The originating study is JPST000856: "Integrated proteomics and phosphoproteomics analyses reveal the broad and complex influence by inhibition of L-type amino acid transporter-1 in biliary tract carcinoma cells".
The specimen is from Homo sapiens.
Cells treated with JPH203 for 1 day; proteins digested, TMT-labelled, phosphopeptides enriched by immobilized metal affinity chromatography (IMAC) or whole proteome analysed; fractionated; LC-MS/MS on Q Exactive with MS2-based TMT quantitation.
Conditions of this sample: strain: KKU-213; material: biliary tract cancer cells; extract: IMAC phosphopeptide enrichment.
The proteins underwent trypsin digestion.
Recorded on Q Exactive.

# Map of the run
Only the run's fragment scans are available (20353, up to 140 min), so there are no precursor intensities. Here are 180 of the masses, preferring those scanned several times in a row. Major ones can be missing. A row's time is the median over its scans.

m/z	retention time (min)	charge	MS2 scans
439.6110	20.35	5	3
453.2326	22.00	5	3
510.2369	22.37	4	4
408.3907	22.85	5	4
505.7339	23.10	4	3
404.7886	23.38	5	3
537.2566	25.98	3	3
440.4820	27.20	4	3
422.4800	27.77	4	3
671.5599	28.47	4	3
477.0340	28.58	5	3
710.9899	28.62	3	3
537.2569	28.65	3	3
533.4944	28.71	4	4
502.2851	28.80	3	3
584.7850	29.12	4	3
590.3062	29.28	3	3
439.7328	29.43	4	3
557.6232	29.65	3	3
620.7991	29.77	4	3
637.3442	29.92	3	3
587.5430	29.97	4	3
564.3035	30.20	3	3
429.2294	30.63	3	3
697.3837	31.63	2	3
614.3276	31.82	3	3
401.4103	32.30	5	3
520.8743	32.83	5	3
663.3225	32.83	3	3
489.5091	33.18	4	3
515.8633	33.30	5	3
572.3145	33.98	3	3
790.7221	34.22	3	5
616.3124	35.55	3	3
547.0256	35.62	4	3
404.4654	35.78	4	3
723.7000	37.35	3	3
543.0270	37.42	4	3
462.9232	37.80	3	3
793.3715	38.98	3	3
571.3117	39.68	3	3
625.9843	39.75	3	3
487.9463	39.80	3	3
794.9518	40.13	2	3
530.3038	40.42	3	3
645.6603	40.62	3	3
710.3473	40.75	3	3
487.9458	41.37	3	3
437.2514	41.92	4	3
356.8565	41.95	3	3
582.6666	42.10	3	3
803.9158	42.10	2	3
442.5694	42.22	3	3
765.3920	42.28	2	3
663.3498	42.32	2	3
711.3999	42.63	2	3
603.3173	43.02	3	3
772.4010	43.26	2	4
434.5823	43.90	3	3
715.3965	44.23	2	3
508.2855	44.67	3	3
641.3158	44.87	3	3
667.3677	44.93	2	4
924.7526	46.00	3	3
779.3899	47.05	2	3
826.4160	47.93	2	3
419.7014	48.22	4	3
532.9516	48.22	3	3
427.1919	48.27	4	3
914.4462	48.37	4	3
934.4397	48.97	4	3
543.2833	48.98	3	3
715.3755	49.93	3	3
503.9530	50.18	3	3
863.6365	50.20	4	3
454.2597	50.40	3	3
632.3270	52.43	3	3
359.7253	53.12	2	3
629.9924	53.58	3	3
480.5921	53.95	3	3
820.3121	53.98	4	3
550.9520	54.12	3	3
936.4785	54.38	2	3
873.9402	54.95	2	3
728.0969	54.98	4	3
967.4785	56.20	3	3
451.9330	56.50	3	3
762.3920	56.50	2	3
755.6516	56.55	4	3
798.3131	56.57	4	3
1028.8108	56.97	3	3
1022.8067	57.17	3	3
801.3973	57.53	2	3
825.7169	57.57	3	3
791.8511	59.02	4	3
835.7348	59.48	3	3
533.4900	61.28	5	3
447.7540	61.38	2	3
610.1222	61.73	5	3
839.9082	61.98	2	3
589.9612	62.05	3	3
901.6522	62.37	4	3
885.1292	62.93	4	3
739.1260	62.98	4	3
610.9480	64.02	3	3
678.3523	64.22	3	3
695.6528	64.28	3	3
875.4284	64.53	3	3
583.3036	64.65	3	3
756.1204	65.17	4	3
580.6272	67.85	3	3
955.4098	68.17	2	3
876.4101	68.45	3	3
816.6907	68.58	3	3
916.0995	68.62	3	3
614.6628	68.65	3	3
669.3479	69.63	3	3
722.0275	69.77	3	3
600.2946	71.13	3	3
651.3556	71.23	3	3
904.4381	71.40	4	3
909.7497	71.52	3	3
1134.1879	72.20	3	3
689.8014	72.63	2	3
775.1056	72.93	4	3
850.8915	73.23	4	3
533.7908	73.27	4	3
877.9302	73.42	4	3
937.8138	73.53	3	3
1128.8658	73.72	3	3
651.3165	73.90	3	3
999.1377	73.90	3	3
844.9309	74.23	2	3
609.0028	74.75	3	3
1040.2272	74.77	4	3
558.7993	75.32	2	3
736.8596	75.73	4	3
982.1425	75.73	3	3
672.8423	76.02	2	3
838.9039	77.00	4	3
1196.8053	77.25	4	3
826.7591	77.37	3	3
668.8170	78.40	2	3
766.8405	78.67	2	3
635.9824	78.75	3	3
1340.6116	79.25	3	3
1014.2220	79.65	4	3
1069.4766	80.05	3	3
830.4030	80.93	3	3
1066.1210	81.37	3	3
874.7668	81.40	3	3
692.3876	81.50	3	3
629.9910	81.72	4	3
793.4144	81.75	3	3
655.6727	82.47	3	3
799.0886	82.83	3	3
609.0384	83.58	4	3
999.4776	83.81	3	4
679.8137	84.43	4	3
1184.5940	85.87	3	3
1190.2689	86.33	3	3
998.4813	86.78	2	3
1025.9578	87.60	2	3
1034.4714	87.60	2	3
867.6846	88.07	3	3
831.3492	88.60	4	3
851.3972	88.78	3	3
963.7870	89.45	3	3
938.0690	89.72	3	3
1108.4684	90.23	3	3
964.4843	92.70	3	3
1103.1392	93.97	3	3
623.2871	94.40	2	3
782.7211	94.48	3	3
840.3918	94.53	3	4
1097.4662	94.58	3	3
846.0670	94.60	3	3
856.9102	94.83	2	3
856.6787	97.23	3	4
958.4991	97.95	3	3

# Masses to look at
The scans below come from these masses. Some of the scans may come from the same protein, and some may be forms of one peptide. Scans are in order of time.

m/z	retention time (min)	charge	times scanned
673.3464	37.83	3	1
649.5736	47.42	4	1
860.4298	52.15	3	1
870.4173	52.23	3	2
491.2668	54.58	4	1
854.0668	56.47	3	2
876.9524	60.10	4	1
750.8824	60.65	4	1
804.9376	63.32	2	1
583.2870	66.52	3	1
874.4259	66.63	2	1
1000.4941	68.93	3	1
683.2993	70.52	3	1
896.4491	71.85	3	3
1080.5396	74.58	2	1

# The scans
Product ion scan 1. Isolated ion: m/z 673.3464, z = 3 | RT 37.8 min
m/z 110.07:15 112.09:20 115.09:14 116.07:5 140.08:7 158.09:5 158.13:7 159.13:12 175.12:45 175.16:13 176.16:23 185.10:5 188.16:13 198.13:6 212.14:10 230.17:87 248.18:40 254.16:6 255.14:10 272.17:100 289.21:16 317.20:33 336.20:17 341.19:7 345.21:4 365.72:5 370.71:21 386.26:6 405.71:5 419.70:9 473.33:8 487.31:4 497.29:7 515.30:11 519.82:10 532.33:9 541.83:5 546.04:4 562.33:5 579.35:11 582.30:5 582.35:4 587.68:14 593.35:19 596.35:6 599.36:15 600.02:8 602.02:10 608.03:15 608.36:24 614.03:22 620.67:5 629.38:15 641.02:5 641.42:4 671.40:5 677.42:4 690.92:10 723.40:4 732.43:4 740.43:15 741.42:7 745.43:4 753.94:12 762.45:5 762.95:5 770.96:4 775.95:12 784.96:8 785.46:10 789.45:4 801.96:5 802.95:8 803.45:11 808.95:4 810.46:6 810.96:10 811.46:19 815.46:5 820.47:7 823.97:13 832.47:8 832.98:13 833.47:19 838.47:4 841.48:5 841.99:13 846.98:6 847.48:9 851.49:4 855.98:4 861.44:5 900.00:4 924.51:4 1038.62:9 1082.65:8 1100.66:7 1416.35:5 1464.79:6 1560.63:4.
Potential peptides:
* (+229.16)-SPTRS(+79.97)PSVK(+229.16)TS(+79.97)PR | 95%
Ion assignments: 175.12 -> y1, 272.17 -> y2, 317.20 -> b1, 515.30 -> b3, 671.40 -> b4, 336.20 -> b4^2, 419.70 -> b5^2, 158.09 -> y1-NH3, 254.16 -> y2-H2O, 255.14 -> y2-NH3, 341.19 -> y3-H3PO4, 1082.65 -> y8-H3PO4, 541.83 -> y8-H3PO4^2, 582.30 -> y8-NH3^2, 497.29 -> b3-H2O, 740.43 -> b5-H3PO4, 370.71 -> b5-H3PO4^2, 924.51 -> b7-H3PO4, 690.92 -> b9-H3PO4^2, 289.21 -> a1, 386.26 -> a2, 487.31 -> a3, 641.42 -> internal-PSVK(+229.16), 112.09 -> immonium R-NH3, 230.17 -> tag ion

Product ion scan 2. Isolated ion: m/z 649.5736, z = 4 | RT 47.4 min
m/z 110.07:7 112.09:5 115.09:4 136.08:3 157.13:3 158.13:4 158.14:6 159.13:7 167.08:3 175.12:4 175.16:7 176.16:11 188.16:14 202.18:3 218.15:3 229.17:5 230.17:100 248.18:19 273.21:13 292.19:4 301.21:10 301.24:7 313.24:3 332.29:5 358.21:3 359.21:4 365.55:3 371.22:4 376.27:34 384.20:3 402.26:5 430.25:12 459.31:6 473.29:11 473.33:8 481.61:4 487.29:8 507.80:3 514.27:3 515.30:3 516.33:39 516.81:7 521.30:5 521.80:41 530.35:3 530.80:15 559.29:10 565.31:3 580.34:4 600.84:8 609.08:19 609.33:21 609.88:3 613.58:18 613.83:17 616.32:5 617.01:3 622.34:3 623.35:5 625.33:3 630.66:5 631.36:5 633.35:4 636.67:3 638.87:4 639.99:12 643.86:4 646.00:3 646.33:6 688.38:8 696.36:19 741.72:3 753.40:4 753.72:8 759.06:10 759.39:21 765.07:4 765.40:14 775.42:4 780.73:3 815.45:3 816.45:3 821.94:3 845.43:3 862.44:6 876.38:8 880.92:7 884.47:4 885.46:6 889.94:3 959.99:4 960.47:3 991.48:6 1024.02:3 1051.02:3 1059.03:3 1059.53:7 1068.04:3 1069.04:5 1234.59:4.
Potential peptides:
* (+229.16)-AEEGK(+229.16)S(+79.97)PFRESSGDGM(+15.99)K(+229.16) | 75%
* (+229.16)-AEEGK(+229.16)SPFRESS(+79.97)GDGM(+15.99)K(+229.16) | 10%
* (+229.16)-AEEGK(+229.16)SPFRES(+79.97)SGDGM(+15.99)K(+229.16) | 10%
Positional isomers that this scan does not fully resolve.
Ion assignments for the first candidate: 376.27 -> y1, 580.34 -> y3, 301.21 -> b1, 430.25 -> b2, 559.29 -> b3, 616.32 -> b4, 487.29 -> b5^2, 514.27 -> b9^3, 459.31 -> y2-CH4SO, 516.33 -> y3-CH4SO, 631.36 -> y4-CH4SO, 688.38 -> y5-CH4SO, 775.42 -> y6-CH4SO, 862.44 -> y7-CH4SO, 991.48 -> y8-CH4SO, 521.80 -> b6-H3PO4^2, 643.86 -> b8-H3PO4^2, 273.21 -> a1, 402.26 -> a2, 112.09 -> immonium R-NH3, 230.17 -> tag ion

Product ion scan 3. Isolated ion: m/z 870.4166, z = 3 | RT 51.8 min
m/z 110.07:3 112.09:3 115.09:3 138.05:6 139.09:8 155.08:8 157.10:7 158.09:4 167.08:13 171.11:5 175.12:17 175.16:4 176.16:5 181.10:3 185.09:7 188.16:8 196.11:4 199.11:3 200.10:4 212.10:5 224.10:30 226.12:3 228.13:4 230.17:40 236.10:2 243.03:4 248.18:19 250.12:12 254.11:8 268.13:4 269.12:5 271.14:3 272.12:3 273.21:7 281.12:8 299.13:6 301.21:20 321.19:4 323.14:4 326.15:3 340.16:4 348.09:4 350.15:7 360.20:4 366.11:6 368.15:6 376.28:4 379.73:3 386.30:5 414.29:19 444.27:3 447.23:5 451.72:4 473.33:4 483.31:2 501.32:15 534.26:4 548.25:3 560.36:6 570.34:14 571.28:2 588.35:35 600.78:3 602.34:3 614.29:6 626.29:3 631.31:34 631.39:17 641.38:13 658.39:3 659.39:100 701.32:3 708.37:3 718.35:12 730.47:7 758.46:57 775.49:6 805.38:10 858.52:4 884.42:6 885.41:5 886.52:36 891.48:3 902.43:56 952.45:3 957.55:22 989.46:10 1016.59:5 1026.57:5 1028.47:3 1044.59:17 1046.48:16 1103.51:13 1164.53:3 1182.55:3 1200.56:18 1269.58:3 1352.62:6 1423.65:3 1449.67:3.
Potential peptides:
* (+229.16)-ALSSAVQASPTS(+79.97)PGGSPSSPSSGQR | 90%
* (+229.16)-ALSSAVQASPT(+79.97)SPGGSPSSPSSGQR | 10%
Positional isomers that this scan does not fully resolve.
Ion assignments for the first candidate: 175.12 -> y1, 360.20 -> y3, 447.23 -> y4, 534.26 -> y5, 631.31 -> y6, 718.35 -> y7, 805.38 -> y8, 902.43 -> y9, 451.72 -> y9^2, 989.46 -> y10, 1046.48 -> y11, 1103.51 -> y12, 1200.56 -> y13, 600.78 -> y13^2, 301.21 -> b1, 414.29 -> b2, 501.32 -> b3, 588.35 -> b4, 659.39 -> b5, 758.46 -> b6, 886.52 -> b7, 957.55 -> b8, 1044.59 -> b9, 158.09 -> y1-NH3, 614.29 -> y6-NH3, 701.32 -> y7-NH3, 884.42 -> y9-H2O, 885.41 -> y9-NH3, 1028.47 -> y11-H2O, 1182.55 -> y13-H2O, 1269.58 -> y14-H3PO4, 483.31 -> b3-H2O, 570.34 -> b4-H2O, 641.38 -> b5-H2O, 1026.57 -> b9-H2O, 273.21 -> a1, 386.30 -> a2, 473.33 -> a3, 560.36 -> a4, 631.39 -> a5, 730.47 -> a6, 858.52 -> a7, 1016.59 -> a9, 155.08 -> internal-PG, 157.10 -> internal-SP-CO, 167.08 -> internal-SP-H2O, 171.11 -> internal-AV, 181.10 -> internal-PT-H2O, 185.09 -> internal-SP, 199.11 -> internal-PT, 200.10 -> internal-QA, 212.10 -> internal-PGG, 228.13 -> internal-VQ, 254.11 -> internal-SPS-H2O, 272.12 -> internal-SPS, 299.13 -> internal-PGGS, 348.09 -> internal-PTS(+79.97)-H2O, 366.11 -> internal-PTS(+79.97), 112.09 -> immonium R-NH3, 230.17 -> tag ion

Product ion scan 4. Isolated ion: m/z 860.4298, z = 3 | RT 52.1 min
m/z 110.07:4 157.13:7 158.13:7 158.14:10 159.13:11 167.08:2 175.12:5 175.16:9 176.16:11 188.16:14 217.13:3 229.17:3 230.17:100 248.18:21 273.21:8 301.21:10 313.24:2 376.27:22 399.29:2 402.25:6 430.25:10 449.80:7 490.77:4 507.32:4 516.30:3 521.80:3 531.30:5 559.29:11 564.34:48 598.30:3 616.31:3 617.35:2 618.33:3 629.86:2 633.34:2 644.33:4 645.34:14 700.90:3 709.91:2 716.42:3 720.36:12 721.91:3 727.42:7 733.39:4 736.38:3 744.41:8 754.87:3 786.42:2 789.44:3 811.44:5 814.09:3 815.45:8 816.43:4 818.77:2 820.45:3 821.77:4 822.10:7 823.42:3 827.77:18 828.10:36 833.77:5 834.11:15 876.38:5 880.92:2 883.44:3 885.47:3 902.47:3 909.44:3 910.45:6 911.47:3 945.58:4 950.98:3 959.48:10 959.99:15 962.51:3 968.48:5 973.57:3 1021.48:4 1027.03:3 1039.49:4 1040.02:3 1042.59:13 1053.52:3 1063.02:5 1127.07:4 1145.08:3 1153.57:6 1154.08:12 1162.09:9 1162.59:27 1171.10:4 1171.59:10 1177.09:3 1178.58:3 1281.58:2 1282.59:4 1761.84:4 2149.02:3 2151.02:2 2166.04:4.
Potential peptides:
* (+229.16)-AEEGK(+229.16)S(+79.97)PFRESSGDGMK(+229.16) | 99%
Ion assignments: 376.27 -> y1, 507.32 -> y2, 564.34 -> y3, 736.38 -> y5, 823.42 -> y6, 910.45 -> y7, 1039.49 -> y8, 598.30 -> y9^2, 720.36 -> y11^2, 301.21 -> b1, 430.25 -> b2, 559.29 -> b3, 616.31 -> b4, 973.57 -> b5, 1021.48 -> y8-H2O, 754.87 -> y12-H3PO4^2, 1042.59 -> b6-H3PO4, 521.80 -> b6-H3PO4^2, 721.91 -> b9-H3PO4^2, 786.42 -> b10-H3PO4^2, 959.48 -> b14-H3PO4^2, 1053.52 -> b16-H3PO4^2, 273.21 -> a1, 402.25 -> a2, 531.30 -> a3, 945.58 -> a5, 827.77 -> parent-H3PO4^3, 230.17 -> tag ion, 828.10 -> parent-H3PO4^3 13C, 959.99 -> b14-H3PO4^2 13C

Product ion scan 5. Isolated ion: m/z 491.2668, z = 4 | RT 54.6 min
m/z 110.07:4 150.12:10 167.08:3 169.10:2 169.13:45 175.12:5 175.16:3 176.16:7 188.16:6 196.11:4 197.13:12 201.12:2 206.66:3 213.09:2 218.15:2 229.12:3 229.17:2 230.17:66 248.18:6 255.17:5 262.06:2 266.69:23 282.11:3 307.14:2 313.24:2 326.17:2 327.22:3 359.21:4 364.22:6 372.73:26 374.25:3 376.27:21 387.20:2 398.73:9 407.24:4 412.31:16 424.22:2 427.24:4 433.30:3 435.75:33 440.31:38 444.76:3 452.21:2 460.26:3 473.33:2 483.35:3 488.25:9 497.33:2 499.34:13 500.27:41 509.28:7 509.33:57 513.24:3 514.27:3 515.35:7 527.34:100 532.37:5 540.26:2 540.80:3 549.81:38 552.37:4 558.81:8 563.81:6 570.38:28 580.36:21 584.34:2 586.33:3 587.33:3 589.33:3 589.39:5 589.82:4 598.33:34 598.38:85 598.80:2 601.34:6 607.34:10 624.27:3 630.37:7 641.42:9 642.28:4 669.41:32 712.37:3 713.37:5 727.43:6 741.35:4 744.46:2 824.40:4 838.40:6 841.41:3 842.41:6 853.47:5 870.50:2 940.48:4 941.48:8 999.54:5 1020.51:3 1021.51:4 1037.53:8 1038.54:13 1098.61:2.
Potential peptides:
* (+229.16)-PLSAAPVEGS(+79.97)PDRK(+229.16) | 99%
Ion assignments: 376.27 -> y1, 532.37 -> y2, 266.69 -> y2^2, 744.46 -> y4, 372.73 -> y4^2, 598.80 -> y8^2, 327.22 -> b1, 440.31 -> b2, 527.34 -> b3, 598.38 -> b4, 669.41 -> b5, 515.35 -> y2-NH3, 630.37 -> y3-NH3, 727.43 -> y4-NH3, 364.22 -> y4-NH3^2, 407.24 -> y5-H3PO4^2, 870.50 -> y6-H3PO4, 435.75 -> y6-H3PO4^2, 999.54 -> y7-H3PO4, 500.27 -> y7-H3PO4^2, 540.26 -> y7-H2O^2, 1098.61 -> y8-H3PO4, 549.81 -> y8-H3PO4^2, 598.33 -> y9-H3PO4^2, 509.33 -> b3-H2O, 580.36 -> b4-H2O, 412.31 -> a2, 499.34 -> a3, 570.38 -> a4, 641.42 -> a5, 169.10 -> internal-AP, 169.13 -> internal-PV-CO, 197.13 -> internal-PV, 201.12 -> internal-LS, 213.09 -> internal-PD, 229.12 -> internal-VE, 326.17 -> internal-PVE, 230.17 -> tag ion

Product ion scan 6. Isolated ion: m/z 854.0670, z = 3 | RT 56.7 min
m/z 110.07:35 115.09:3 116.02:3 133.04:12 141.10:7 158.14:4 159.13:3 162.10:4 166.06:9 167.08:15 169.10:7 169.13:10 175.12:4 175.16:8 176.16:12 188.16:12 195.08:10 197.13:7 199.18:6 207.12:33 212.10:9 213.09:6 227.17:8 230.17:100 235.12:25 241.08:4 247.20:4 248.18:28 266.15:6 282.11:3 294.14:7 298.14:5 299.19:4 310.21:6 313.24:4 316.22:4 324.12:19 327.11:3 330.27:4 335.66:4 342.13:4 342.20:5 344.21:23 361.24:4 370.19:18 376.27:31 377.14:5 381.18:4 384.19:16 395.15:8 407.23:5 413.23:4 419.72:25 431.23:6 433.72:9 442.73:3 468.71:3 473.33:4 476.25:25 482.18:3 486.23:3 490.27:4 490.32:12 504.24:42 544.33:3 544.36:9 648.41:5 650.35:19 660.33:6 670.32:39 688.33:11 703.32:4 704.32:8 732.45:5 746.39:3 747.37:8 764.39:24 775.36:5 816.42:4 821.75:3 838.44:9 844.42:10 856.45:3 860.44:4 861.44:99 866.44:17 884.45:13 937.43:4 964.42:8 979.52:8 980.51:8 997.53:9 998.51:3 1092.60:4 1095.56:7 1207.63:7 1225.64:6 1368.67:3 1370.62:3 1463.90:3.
Potential peptides:
* (+229.16)-NC(+57.02)PS(+79.97)PVLIDC(+57.02)PHPNC(+57.02)NK(+229.16) | 99%
Ion assignments: 376.27 -> y1, 490.32 -> y2, 650.35 -> y3, 764.39 -> y4, 861.44 -> y5, 431.23 -> y5^2, 998.51 -> y6, 1095.56 -> y7, 1370.62 -> y9, 344.21 -> b1, 504.24 -> b2, 964.42 -> b6, 747.37 -> y4-NH3, 844.42 -> y5-NH3, 486.23 -> b2-H2O, 670.32 -> b4-H3PO4, 866.44 -> b6-H3PO4, 979.52 -> b7-H3PO4, 1092.60 -> b8-H3PO4, 1207.63 -> b9-H3PO4, 316.22 -> a1, 476.25 -> a2, 310.21 -> internal-PVL, 342.20 -> internal-LID, 110.07 -> immonium H, 133.04 -> immonium C(cam), 230.17 -> tag ion

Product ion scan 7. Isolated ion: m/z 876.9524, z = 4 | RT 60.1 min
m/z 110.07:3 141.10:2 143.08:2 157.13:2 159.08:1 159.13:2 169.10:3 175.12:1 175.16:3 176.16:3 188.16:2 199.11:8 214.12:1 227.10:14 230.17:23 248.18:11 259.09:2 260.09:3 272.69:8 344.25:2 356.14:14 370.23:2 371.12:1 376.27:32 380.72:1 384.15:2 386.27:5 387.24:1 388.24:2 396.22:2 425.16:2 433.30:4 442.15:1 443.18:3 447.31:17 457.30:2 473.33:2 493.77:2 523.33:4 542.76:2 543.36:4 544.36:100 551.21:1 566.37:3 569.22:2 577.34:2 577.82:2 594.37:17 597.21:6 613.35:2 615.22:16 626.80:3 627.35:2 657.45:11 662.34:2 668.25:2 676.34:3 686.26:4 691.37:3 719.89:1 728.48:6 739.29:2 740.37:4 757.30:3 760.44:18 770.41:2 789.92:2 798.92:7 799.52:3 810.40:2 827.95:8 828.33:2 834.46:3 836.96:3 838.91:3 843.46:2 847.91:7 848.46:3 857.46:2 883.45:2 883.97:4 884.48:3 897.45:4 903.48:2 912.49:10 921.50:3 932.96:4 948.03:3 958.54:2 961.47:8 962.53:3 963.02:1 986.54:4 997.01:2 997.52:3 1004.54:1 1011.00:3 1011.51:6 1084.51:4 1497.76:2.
Potential peptides:
* (+229.16)-RHAPS(+79.97)PEPAVQGTGVAGVPEESGDAAAIPAK(+229.16) | 99%
Ion assignments: 376.27 -> y1, 447.31 -> y2, 544.36 -> y3, 272.69 -> y3^2, 657.45 -> y4, 728.48 -> y5, 799.52 -> y6, 386.27 -> b1, 523.33 -> b2, 594.37 -> b3, 1084.51 -> b7, 542.76 -> b7^2, 626.80 -> b9^2, 676.34 -> b10^2, 740.37 -> b11^2, 847.91 -> b14^2, 897.45 -> b15^2, 932.96 -> b16^2, 961.47 -> b17^2, 1011.00 -> b18^2, 577.34 -> b3-NH3, 760.44 -> b5-H3PO4, 380.72 -> b5-H3PO4^2, 986.54 -> b7-H3PO4, 493.77 -> b7-H3PO4^2, 577.82 -> b9-H3PO4^2, 627.35 -> b10-H3PO4^2, 691.37 -> b11-H3PO4^2, 719.89 -> b12-H3PO4^2, 770.41 -> b13-H3PO4^2, 810.40 -> b13-H2O^2, 798.92 -> b14-H3PO4^2, 838.91 -> b14-H2O^2, 848.46 -> b15-H3PO4^2, 912.49 -> b17-H3PO4^2, 566.37 -> a3, 141.10 -> internal-AP-CO, 143.08 -> internal-AA, 159.08 -> internal-GT, 169.10 -> internal-AP, 199.11 -> internal-PE-CO, 214.12 -> internal-AAA, 227.10 -> internal-PE, 259.09 -> internal-EE, 260.09 -> internal-SGD, 356.14 -> internal-PEE, 396.22 -> internal-PAVQ, 443.18 -> internal-PEES, 615.22 -> internal-PEESGD, 110.07 -> immonium H, 230.17 -> tag ion, 1011.51 -> b18^2 13C

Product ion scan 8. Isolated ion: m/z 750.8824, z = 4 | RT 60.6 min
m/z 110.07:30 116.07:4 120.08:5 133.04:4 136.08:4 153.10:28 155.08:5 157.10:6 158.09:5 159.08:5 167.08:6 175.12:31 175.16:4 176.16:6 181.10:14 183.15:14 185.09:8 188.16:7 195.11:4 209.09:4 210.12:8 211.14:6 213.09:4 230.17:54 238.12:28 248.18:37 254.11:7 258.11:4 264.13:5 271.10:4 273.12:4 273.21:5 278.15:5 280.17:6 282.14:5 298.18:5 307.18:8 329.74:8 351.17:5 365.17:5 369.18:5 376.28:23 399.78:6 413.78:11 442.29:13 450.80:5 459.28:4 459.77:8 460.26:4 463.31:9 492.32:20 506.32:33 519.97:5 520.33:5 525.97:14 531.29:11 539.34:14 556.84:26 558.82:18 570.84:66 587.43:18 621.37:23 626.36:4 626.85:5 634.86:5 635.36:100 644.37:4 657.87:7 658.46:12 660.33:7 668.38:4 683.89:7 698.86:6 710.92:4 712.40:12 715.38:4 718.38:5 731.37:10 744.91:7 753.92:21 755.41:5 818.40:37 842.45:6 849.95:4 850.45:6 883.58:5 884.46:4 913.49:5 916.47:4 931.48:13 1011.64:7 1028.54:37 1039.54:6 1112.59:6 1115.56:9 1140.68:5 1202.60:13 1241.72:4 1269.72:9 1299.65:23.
Potential peptides:
* (+229.16)-K(+229.16)APAGQEEPGT(+79.97)PPSSPLSAEQLDR | 99%
Ion assignments: 175.12 -> y1, 531.29 -> y4, 660.33 -> y5, 731.37 -> y6, 818.40 -> y7, 931.48 -> y8, 1028.54 -> y9, 1115.56 -> y10, 1202.60 -> y11, 1299.65 -> y12, 698.86 -> y13^2, 587.43 -> b1, 658.46 -> b2, 329.74 -> b2^2, 413.78 -> b4^2, 883.58 -> b5, 442.29 -> b5^2, 1011.64 -> b6, 506.32 -> b6^2, 1140.68 -> b7, 570.84 -> b7^2, 1269.72 -> b8, 635.36 -> b8^2, 683.89 -> b9^2, 712.40 -> b10^2, 158.09 -> y1-NH3, 273.12 -> y2-NH3, 626.36 -> b8-H2O^2, 626.85 -> b8-NH3^2, 753.92 -> b11-H3PO4^2, 1241.72 -> a8, 155.08 -> internal-PG, 157.10 -> internal-PS-CO, 159.08 -> internal-SA, 167.08 -> internal-PS-H2O, 183.15 -> internal-PL-CO, 185.09 -> internal-PS, 195.11 -> internal-PP, 211.14 -> internal-PL, 258.11 -> internal-QE, 264.13 -> internal-PPS-H2O, 280.17 -> internal-SPL-H2O, 282.14 -> internal-PPS, 298.18 -> internal-SPL, 369.18 -> internal-PPSS, 230.17 -> tag ion

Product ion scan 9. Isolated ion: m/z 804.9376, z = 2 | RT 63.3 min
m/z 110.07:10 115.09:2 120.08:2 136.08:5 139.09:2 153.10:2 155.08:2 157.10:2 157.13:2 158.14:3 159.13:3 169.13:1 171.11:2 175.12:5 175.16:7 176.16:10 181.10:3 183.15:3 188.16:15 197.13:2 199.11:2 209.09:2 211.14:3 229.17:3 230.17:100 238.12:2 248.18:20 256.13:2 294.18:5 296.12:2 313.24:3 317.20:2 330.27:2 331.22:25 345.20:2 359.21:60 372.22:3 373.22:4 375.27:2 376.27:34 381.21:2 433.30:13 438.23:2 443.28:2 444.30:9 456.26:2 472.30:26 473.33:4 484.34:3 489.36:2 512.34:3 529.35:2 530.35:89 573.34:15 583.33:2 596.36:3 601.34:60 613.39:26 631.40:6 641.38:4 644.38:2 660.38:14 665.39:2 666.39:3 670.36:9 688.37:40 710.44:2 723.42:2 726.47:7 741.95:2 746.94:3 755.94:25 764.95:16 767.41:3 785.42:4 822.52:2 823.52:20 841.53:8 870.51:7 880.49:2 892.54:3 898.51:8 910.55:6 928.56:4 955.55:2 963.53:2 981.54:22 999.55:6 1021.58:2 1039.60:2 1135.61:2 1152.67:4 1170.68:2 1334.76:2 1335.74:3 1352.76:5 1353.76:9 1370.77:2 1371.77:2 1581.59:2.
Potential peptides:
* (+229.16)-ELESPLT(+79.97)PGK(+229.16) | 99%
Ion assignments: 376.27 -> y1, 433.30 -> y2, 530.35 -> y3, 359.21 -> b1, 472.30 -> b2, 601.34 -> b3, 688.37 -> b4, 785.42 -> b5, 898.51 -> b6, 512.34 -> y3-H2O, 613.39 -> y4-H3PO4, 726.47 -> y5-H3PO4, 823.52 -> y6-H3PO4, 910.55 -> y7-H3PO4, 1039.60 -> y8-H3PO4, 1152.67 -> y9-H3PO4, 583.33 -> b3-H2O, 670.36 -> b4-H2O, 767.41 -> b5-H2O, 880.49 -> b6-H2O, 981.54 -> b7-H3PO4, 1135.61 -> b9-H3PO4, 331.22 -> a1, 444.30 -> a2, 573.34 -> a3, 660.38 -> a4, 870.51 -> a6, 755.94 -> parent-H3PO4^2, 155.08 -> internal-PG, 183.15 -> internal-PL-CO, 211.14 -> internal-PL, 230.17 -> tag ion

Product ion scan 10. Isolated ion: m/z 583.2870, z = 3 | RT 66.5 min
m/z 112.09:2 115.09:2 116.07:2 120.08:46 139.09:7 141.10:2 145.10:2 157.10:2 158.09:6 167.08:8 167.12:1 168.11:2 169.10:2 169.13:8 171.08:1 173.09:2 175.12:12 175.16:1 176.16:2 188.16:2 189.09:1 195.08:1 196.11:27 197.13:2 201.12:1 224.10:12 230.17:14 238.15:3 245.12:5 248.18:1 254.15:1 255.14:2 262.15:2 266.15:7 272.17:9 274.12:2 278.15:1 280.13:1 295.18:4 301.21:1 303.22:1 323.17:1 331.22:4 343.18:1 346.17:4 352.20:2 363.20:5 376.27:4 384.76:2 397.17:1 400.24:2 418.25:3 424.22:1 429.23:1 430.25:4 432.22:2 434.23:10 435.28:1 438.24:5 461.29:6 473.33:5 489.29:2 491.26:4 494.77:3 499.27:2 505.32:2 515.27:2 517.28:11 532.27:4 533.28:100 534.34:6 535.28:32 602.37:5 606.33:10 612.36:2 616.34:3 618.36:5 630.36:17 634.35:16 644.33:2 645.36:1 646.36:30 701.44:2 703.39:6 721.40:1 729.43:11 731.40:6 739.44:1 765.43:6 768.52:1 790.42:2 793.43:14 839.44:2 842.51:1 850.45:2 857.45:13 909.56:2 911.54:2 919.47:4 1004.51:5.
Potential peptides:
* (+229.16)-TSDIFGS(+79.97)PVTATSR | 99%
Ion assignments: 175.12 -> y1, 262.15 -> y2, 363.20 -> y3, 434.23 -> y4, 535.28 -> y5, 634.35 -> y6, 731.40 -> y7, 331.22 -> b1, 418.25 -> b2, 533.28 -> b3, 646.36 -> b4, 793.43 -> b5, 850.45 -> b6, 158.09 -> y1-NH3, 245.12 -> y2-NH3, 346.17 -> y3-NH3, 616.34 -> y6-H2O, 857.45 -> y9-H3PO4, 429.23 -> y9-H3PO4^2, 1004.51 -> y10-H3PO4, 400.24 -> b2-H2O, 515.27 -> b3-H2O, 919.47 -> b7-H3PO4, 303.22 -> a1, 618.36 -> a4, 765.43 -> a5, 145.10 -> internal-TA-CO, 169.13 -> internal-PV-CO, 171.08 -> internal-TS-H2O, 173.09 -> internal-TA, 189.09 -> internal-TS, 197.13 -> internal-PV, 201.12 -> internal-VT, 112.09 -> immonium R-NH3, 120.08 -> immonium F, 230.17 -> tag ion

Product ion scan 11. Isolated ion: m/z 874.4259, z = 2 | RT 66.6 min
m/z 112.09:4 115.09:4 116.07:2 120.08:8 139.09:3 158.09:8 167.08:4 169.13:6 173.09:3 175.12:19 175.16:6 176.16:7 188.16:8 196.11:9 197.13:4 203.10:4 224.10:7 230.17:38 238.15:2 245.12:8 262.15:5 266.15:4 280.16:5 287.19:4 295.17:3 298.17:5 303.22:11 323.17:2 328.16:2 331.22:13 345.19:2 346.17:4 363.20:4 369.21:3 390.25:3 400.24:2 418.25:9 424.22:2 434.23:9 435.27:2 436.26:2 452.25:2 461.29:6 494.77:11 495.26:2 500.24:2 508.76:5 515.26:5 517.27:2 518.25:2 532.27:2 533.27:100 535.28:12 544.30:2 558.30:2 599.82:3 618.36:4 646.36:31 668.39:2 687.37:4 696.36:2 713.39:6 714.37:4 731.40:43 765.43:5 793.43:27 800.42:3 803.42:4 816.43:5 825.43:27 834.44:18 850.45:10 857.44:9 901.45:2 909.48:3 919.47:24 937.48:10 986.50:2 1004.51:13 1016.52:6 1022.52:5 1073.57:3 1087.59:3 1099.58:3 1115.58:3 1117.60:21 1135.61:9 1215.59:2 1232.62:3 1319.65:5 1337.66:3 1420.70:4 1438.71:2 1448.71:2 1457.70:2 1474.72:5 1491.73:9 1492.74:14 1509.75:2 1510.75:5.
Same neutral mass as scan 10, in a different charge state and at about the same time. The peaks in common include scan 10's b5, b6, y1, y2, y3, y4, y5 and y7.
Potential peptides:
* (+229.16)-TSDIFGS(+79.97)PVTATSR | 99%
Ion assignments: 175.12 -> y1, 262.15 -> y2, 363.20 -> y3, 434.23 -> y4, 535.28 -> y5, 731.40 -> y7, 331.22 -> b1, 418.25 -> b2, 533.27 -> b3, 646.36 -> b4, 793.43 -> b5, 850.45 -> b6, 158.09 -> y1-NH3, 245.12 -> y2-NH3, 345.19 -> y3-H2O, 346.17 -> y3-NH3, 517.27 -> y5-H2O, 518.25 -> y5-NH3, 713.39 -> y7-H2O, 714.37 -> y7-NH3, 800.42 -> y8-H3PO4, 857.44 -> y9-H3PO4, 1004.51 -> y10-H3PO4, 1117.60 -> y11-H3PO4, 1232.62 -> y12-H3PO4, 1319.65 -> y13-H3PO4, 400.24 -> b2-H2O, 515.26 -> b3-H2O, 919.47 -> b7-H3PO4, 1016.52 -> b8-H3PO4, 1115.58 -> b9-H3PO4, 303.22 -> a1, 390.25 -> a2, 618.36 -> a4, 765.43 -> a5, 825.43 -> parent-H3PO4^2, 169.13 -> internal-PV-CO, 173.09 -> internal-TA, 197.13 -> internal-PV, 280.16 -> internal-PVT-H2O, 298.17 -> internal-PVT, 369.21 -> internal-PVTA, 112.09 -> immonium R-NH3, 120.08 -> immonium F, 230.17 -> tag ion

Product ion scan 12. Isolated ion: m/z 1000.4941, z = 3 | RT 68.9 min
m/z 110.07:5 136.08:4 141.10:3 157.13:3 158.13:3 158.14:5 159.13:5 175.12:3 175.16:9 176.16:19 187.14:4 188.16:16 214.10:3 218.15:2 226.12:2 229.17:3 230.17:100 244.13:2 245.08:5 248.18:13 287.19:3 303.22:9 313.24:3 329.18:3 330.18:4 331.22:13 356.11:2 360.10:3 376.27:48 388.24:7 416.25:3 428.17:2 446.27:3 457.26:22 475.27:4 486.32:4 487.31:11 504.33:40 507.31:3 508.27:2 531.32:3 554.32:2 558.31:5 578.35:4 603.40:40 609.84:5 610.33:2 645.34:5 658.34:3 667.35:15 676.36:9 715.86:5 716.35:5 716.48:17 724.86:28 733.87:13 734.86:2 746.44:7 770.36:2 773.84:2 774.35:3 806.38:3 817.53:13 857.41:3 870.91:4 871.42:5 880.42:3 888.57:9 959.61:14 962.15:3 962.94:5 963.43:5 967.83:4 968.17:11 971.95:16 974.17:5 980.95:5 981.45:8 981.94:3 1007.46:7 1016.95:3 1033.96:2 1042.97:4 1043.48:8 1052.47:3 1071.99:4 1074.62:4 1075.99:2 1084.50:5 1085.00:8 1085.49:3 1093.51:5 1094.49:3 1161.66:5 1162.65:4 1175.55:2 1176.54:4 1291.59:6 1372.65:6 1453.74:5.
Potential peptides:
* (+229.16)-TGST(+79.97)SSK(+229.16)EDDYESDAATIVQK(+229.16) | 40%
* (+229.16)-TGSTS(+79.97)SK(+229.16)EDDYESDAATIVQK(+229.16) | 25%
* (+229.16)-TGS(+79.97)TSSK(+229.16)EDDYESDAATIVQK(+229.16) | 25%
* (+229.16)-TGSTSS(+79.97)K(+229.16)EDDYESDAATIVQK(+229.16) | 10%
Positional isomers that this scan does not fully resolve.
Ion assignments for the first candidate: 376.27 -> y1, 504.33 -> y2, 603.40 -> y3, 716.48 -> y4, 817.53 -> y5, 888.57 -> y6, 959.61 -> y7, 1161.66 -> y9, 871.42 -> y19^3, 331.22 -> b1, 388.24 -> b2, 475.27 -> b3, 716.35 -> b9^2, 963.43 -> b13^2, 486.32 -> y2-H2O, 487.31 -> y2-NH3, 457.26 -> b3-H2O, 558.31 -> b4-H3PO4, 645.34 -> b5-H3PO4, 609.84 -> b8-H3PO4^2, 667.35 -> b9-H3PO4^2, 724.86 -> b10-H3PO4^2, 971.95 -> b14-H3PO4^2, 1007.46 -> b15-H3PO4^2, 1093.51 -> b17-H3PO4^2, 303.22 -> a1, 967.83 -> parent-H3PO4^3, 226.12 -> internal-AAT-H2O, 244.13 -> internal-AAT, 245.08 -> internal-ED, 360.10 -> internal-EDD, 136.08 -> immonium Y, 230.17 -> tag ion, 968.17 -> parent-H3PO4^3 13C

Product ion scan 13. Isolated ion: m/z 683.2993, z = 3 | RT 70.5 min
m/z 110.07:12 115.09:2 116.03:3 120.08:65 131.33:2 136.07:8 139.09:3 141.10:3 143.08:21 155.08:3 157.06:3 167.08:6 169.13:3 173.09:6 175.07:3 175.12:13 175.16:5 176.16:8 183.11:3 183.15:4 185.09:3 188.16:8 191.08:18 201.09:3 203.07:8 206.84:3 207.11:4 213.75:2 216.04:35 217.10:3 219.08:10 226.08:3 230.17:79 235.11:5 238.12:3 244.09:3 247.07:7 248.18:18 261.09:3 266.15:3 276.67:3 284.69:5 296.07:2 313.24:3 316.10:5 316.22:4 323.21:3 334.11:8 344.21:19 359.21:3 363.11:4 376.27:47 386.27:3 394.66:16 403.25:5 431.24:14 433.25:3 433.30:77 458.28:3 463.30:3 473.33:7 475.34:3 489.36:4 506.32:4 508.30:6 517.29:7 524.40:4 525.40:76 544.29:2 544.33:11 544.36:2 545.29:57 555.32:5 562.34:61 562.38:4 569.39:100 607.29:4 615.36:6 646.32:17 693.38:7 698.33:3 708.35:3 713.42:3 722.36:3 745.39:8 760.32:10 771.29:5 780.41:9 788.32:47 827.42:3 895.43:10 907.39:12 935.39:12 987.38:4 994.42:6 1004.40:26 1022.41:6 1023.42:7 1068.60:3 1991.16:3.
Potential peptides:
* (+229.16)-NSNY(+79.97)FSMDSMEGK(+229.16) | 99%
Ion assignments: 376.27 -> y1, 433.30 -> y2, 562.34 -> y3, 693.38 -> y4, 780.41 -> y5, 895.43 -> y6, 344.21 -> b1, 431.24 -> b2, 545.29 -> b3, 788.32 -> b4, 935.39 -> b5, 1022.41 -> b6, 544.33 -> y3-H2O, 771.29 -> b4-NH3, 1004.40 -> b6-H2O, 316.22 -> a1, 403.25 -> a2, 517.29 -> a3, 760.32 -> a4, 907.39 -> a5, 994.42 -> a6, 175.07 -> internal-DS-CO, 191.08 -> internal-SM-CO, 203.07 -> internal-DS, 207.11 -> internal-FS-CO, 217.10 -> internal-FS-H2O, 219.08 -> internal-SM, 235.11 -> internal-FS, 247.07 -> internal-MD, 261.09 -> internal-ME, 316.10 -> internal-SMD-H2O, 334.11 -> internal-SMD, 120.08 -> immonium F, 136.07 -> immonium Y, 216.04 -> immonium Y(ph), 230.17 -> tag ion, 1023.42 -> b6 13C

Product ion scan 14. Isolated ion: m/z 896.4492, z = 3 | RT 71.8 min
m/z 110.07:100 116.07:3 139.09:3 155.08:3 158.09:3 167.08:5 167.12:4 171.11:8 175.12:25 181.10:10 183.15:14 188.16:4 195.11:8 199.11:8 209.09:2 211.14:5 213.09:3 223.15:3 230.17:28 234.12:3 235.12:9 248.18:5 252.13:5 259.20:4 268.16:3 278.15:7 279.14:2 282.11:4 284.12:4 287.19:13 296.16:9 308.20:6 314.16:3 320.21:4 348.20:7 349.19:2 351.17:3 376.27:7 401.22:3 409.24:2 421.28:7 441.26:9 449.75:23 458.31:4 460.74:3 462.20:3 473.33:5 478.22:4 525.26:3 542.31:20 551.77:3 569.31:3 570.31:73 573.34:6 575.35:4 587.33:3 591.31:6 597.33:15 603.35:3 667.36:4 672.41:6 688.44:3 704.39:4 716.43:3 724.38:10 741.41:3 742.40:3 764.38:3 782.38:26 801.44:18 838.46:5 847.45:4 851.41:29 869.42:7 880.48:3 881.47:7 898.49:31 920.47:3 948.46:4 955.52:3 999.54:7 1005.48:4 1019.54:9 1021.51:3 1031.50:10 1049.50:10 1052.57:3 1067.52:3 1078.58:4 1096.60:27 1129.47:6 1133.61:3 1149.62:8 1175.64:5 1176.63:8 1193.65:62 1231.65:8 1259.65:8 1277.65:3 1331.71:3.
Potential peptides:
* (+229.16)-GPGEPDSPT(+79.97)PLHPPTPPILSTDR | 60%
* (+229.16)-GPGEPDS(+79.97)PTPLHPPTPPILSTDR | 35%
Positional isomers that this scan does not fully resolve.
Ion assignments for the first candidate: 175.12 -> y1, 478.22 -> y4, 591.31 -> y5, 296.16 -> y5^2, 704.39 -> y6, 801.44 -> y7, 401.22 -> y7^2, 898.49 -> y8, 449.75 -> y8^2, 999.54 -> y9, 1096.60 -> y10, 1193.65 -> y11, 597.33 -> y11^2, 287.19 -> b1, 441.26 -> b3, 570.31 -> b4, 667.36 -> b5, 782.38 -> b6, 869.42 -> b7, 158.09 -> y1-NH3, 880.48 -> y8-H2O, 881.47 -> y8-NH3, 1078.58 -> y10-H2O, 1175.64 -> y11-H2O, 1176.63 -> y11-NH3, 764.38 -> b6-H2O, 851.41 -> b7-H2O, 948.46 -> b8-H2O, 1049.50 -> b9-H3PO4, 1129.47 -> b9-H2O, 1259.65 -> b11-H3PO4, 259.20 -> a1, 542.31 -> a4, 155.08 -> internal-PG, 167.12 -> internal-PP-CO, 171.11 -> internal-PT-CO, 181.10 -> internal-PT-H2O, 183.15 -> internal-PL-CO, 195.11 -> internal-PP, 199.11 -> internal-PT, 211.14 -> internal-PL, 213.09 -> internal-PD, 235.12 -> internal-HP, 284.12 -> internal-PGE, 308.20 -> internal-PPI, 348.20 -> internal-PLH, 409.24 -> internal-TPPI, 421.28 -> internal-PPIL, 603.35 -> internal-PPTPPI, 110.07 -> immonium H, 230.17 -> tag ion

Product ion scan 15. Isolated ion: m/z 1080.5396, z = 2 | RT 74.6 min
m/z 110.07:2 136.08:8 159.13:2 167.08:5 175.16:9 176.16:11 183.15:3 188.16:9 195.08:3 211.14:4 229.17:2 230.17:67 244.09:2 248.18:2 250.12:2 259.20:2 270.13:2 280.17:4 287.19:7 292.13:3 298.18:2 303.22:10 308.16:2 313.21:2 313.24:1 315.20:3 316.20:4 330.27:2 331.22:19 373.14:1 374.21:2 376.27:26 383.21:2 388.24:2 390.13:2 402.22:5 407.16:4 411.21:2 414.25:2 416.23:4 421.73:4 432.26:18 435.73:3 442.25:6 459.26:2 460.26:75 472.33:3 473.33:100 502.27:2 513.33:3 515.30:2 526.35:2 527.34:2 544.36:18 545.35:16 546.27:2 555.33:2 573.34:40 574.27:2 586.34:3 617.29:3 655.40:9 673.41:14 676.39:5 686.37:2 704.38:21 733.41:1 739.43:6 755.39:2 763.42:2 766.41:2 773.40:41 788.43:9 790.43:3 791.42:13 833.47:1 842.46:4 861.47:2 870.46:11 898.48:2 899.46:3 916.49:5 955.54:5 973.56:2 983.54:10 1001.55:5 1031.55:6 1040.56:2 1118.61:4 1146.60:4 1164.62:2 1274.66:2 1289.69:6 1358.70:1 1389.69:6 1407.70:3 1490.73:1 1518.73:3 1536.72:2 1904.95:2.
Potential peptides:
* (+229.16)-TEIMS(+79.97)PLYQDEAPK(+229.16) | 99%
Ion assignments: 376.27 -> y1, 473.33 -> y2, 544.36 -> y3, 673.41 -> y4, 788.43 -> y5, 916.49 -> y6, 1289.69 -> y9, 331.22 -> b1, 460.26 -> b2, 573.34 -> b3, 704.38 -> b4, 526.35 -> y3-H2O, 527.34 -> y3-NH3, 655.40 -> y4-H2O, 898.48 -> y6-H2O, 899.46 -> y6-NH3, 1358.70 -> y10-H3PO4, 442.25 -> b2-H2O, 555.33 -> b3-H2O, 686.37 -> b4-H2O, 773.40 -> b5-H3PO4, 870.46 -> b6-H3PO4, 983.54 -> b7-H3PO4, 1146.60 -> b8-H3PO4, 1274.66 -> b9-H3PO4, 1389.69 -> b10-H3PO4, 1518.73 -> b11-H3PO4, 303.22 -> a1, 432.26 -> a2, 545.35 -> a3, 676.39 -> a4, 1031.55 -> parent-H3PO4^2, 183.15 -> internal-PL-CO, 211.14 -> internal-PL, 244.09 -> internal-QD, 292.13 -> internal-YQ, 373.14 -> internal-QDE, 374.21 -> internal-PLY, 407.16 -> internal-YQD, 502.27 -> internal-PLYQ, 617.29 -> internal-PLYQD, 136.08 -> immonium Y, 230.17 -> tag ion

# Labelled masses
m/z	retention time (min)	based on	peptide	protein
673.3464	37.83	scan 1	(+229.16)-SPTRS(+79.97)PSVK(+229.16)TS(+79.97)PR	KMT2A
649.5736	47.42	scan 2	(+229.16)-AEEGK(+229.16)S(+79.97)PFRESSGDGM(+15.99)K(+229.16) (site uncertain)	ZNF609
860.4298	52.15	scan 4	(+229.16)-AEEGK(+229.16)S(+79.97)PFRESSGDGMK(+229.16)	ZNF609
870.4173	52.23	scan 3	(+229.16)-ALSSAVQASPTS(+79.97)PGGSPSSPSSGQR (site uncertain)	KMT2A
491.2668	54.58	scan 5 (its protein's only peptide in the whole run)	(+229.16)-PLSAAPVEGS(+79.97)PDRK(+229.16)	RAB11FIP5 (rests on one peptide)
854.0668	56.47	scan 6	(+229.16)-NC(+57.02)PS(+79.97)PVLIDC(+57.02)PHPNC(+57.02)NK(+229.16)	ZNF609
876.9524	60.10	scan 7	(+229.16)-RHAPS(+79.97)PEPAVQGTGVAGVPEESGDAAAIPAK(+229.16)	UNG
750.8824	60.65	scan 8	(+229.16)-K(+229.16)APAGQEEPGT(+79.97)PPSSPLSAEQLDR	UNG
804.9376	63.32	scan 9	(+229.16)-ELESPLT(+79.97)PGK(+229.16)	ZNF609
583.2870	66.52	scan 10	(+229.16)-TSDIFGS(+79.97)PVTATSR	JPT2
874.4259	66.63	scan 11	(+229.16)-TSDIFGS(+79.97)PVTATSR	JPT2
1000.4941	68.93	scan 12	(+229.16)-TGST(+79.97)SSK(+229.16)EDDYESDAATIVQK(+229.16) (site uncertain)	UBR4
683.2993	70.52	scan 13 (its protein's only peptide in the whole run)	(+229.16)-NSNY(+79.97)FSMDSMEGK(+229.16)	TRIM29 (rests on one peptide)
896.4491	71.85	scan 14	(+229.16)-GPGEPDSPT(+79.97)PLHPPTPPILSTDR (site uncertain)	KMT2A
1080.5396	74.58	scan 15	(+229.16)-TEIMS(+79.97)PLYQDEAPK(+229.16)	FTSJ3

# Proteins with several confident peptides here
- Scans 1, 3 and 14: 3 peptides of Histone-lysine N-methyltransferase 2A (KMT2A, Q03164). These scans cover residues 161-173, 1831-1853 and 3500-3524 of its 3969 residues.
- Scans 2, 4, 6 and 9: 3 peptides of Zinc finger protein 609 (ZNF609, O15014). These scans cover residues 488-504, 740-749 and 753-769 of its 1411 residues.
- Scans 7 and 8: 2 peptides of Uracil-DNA glycosylase (UNG, P13051). These scans cover residues 19-73 of its 313 residues.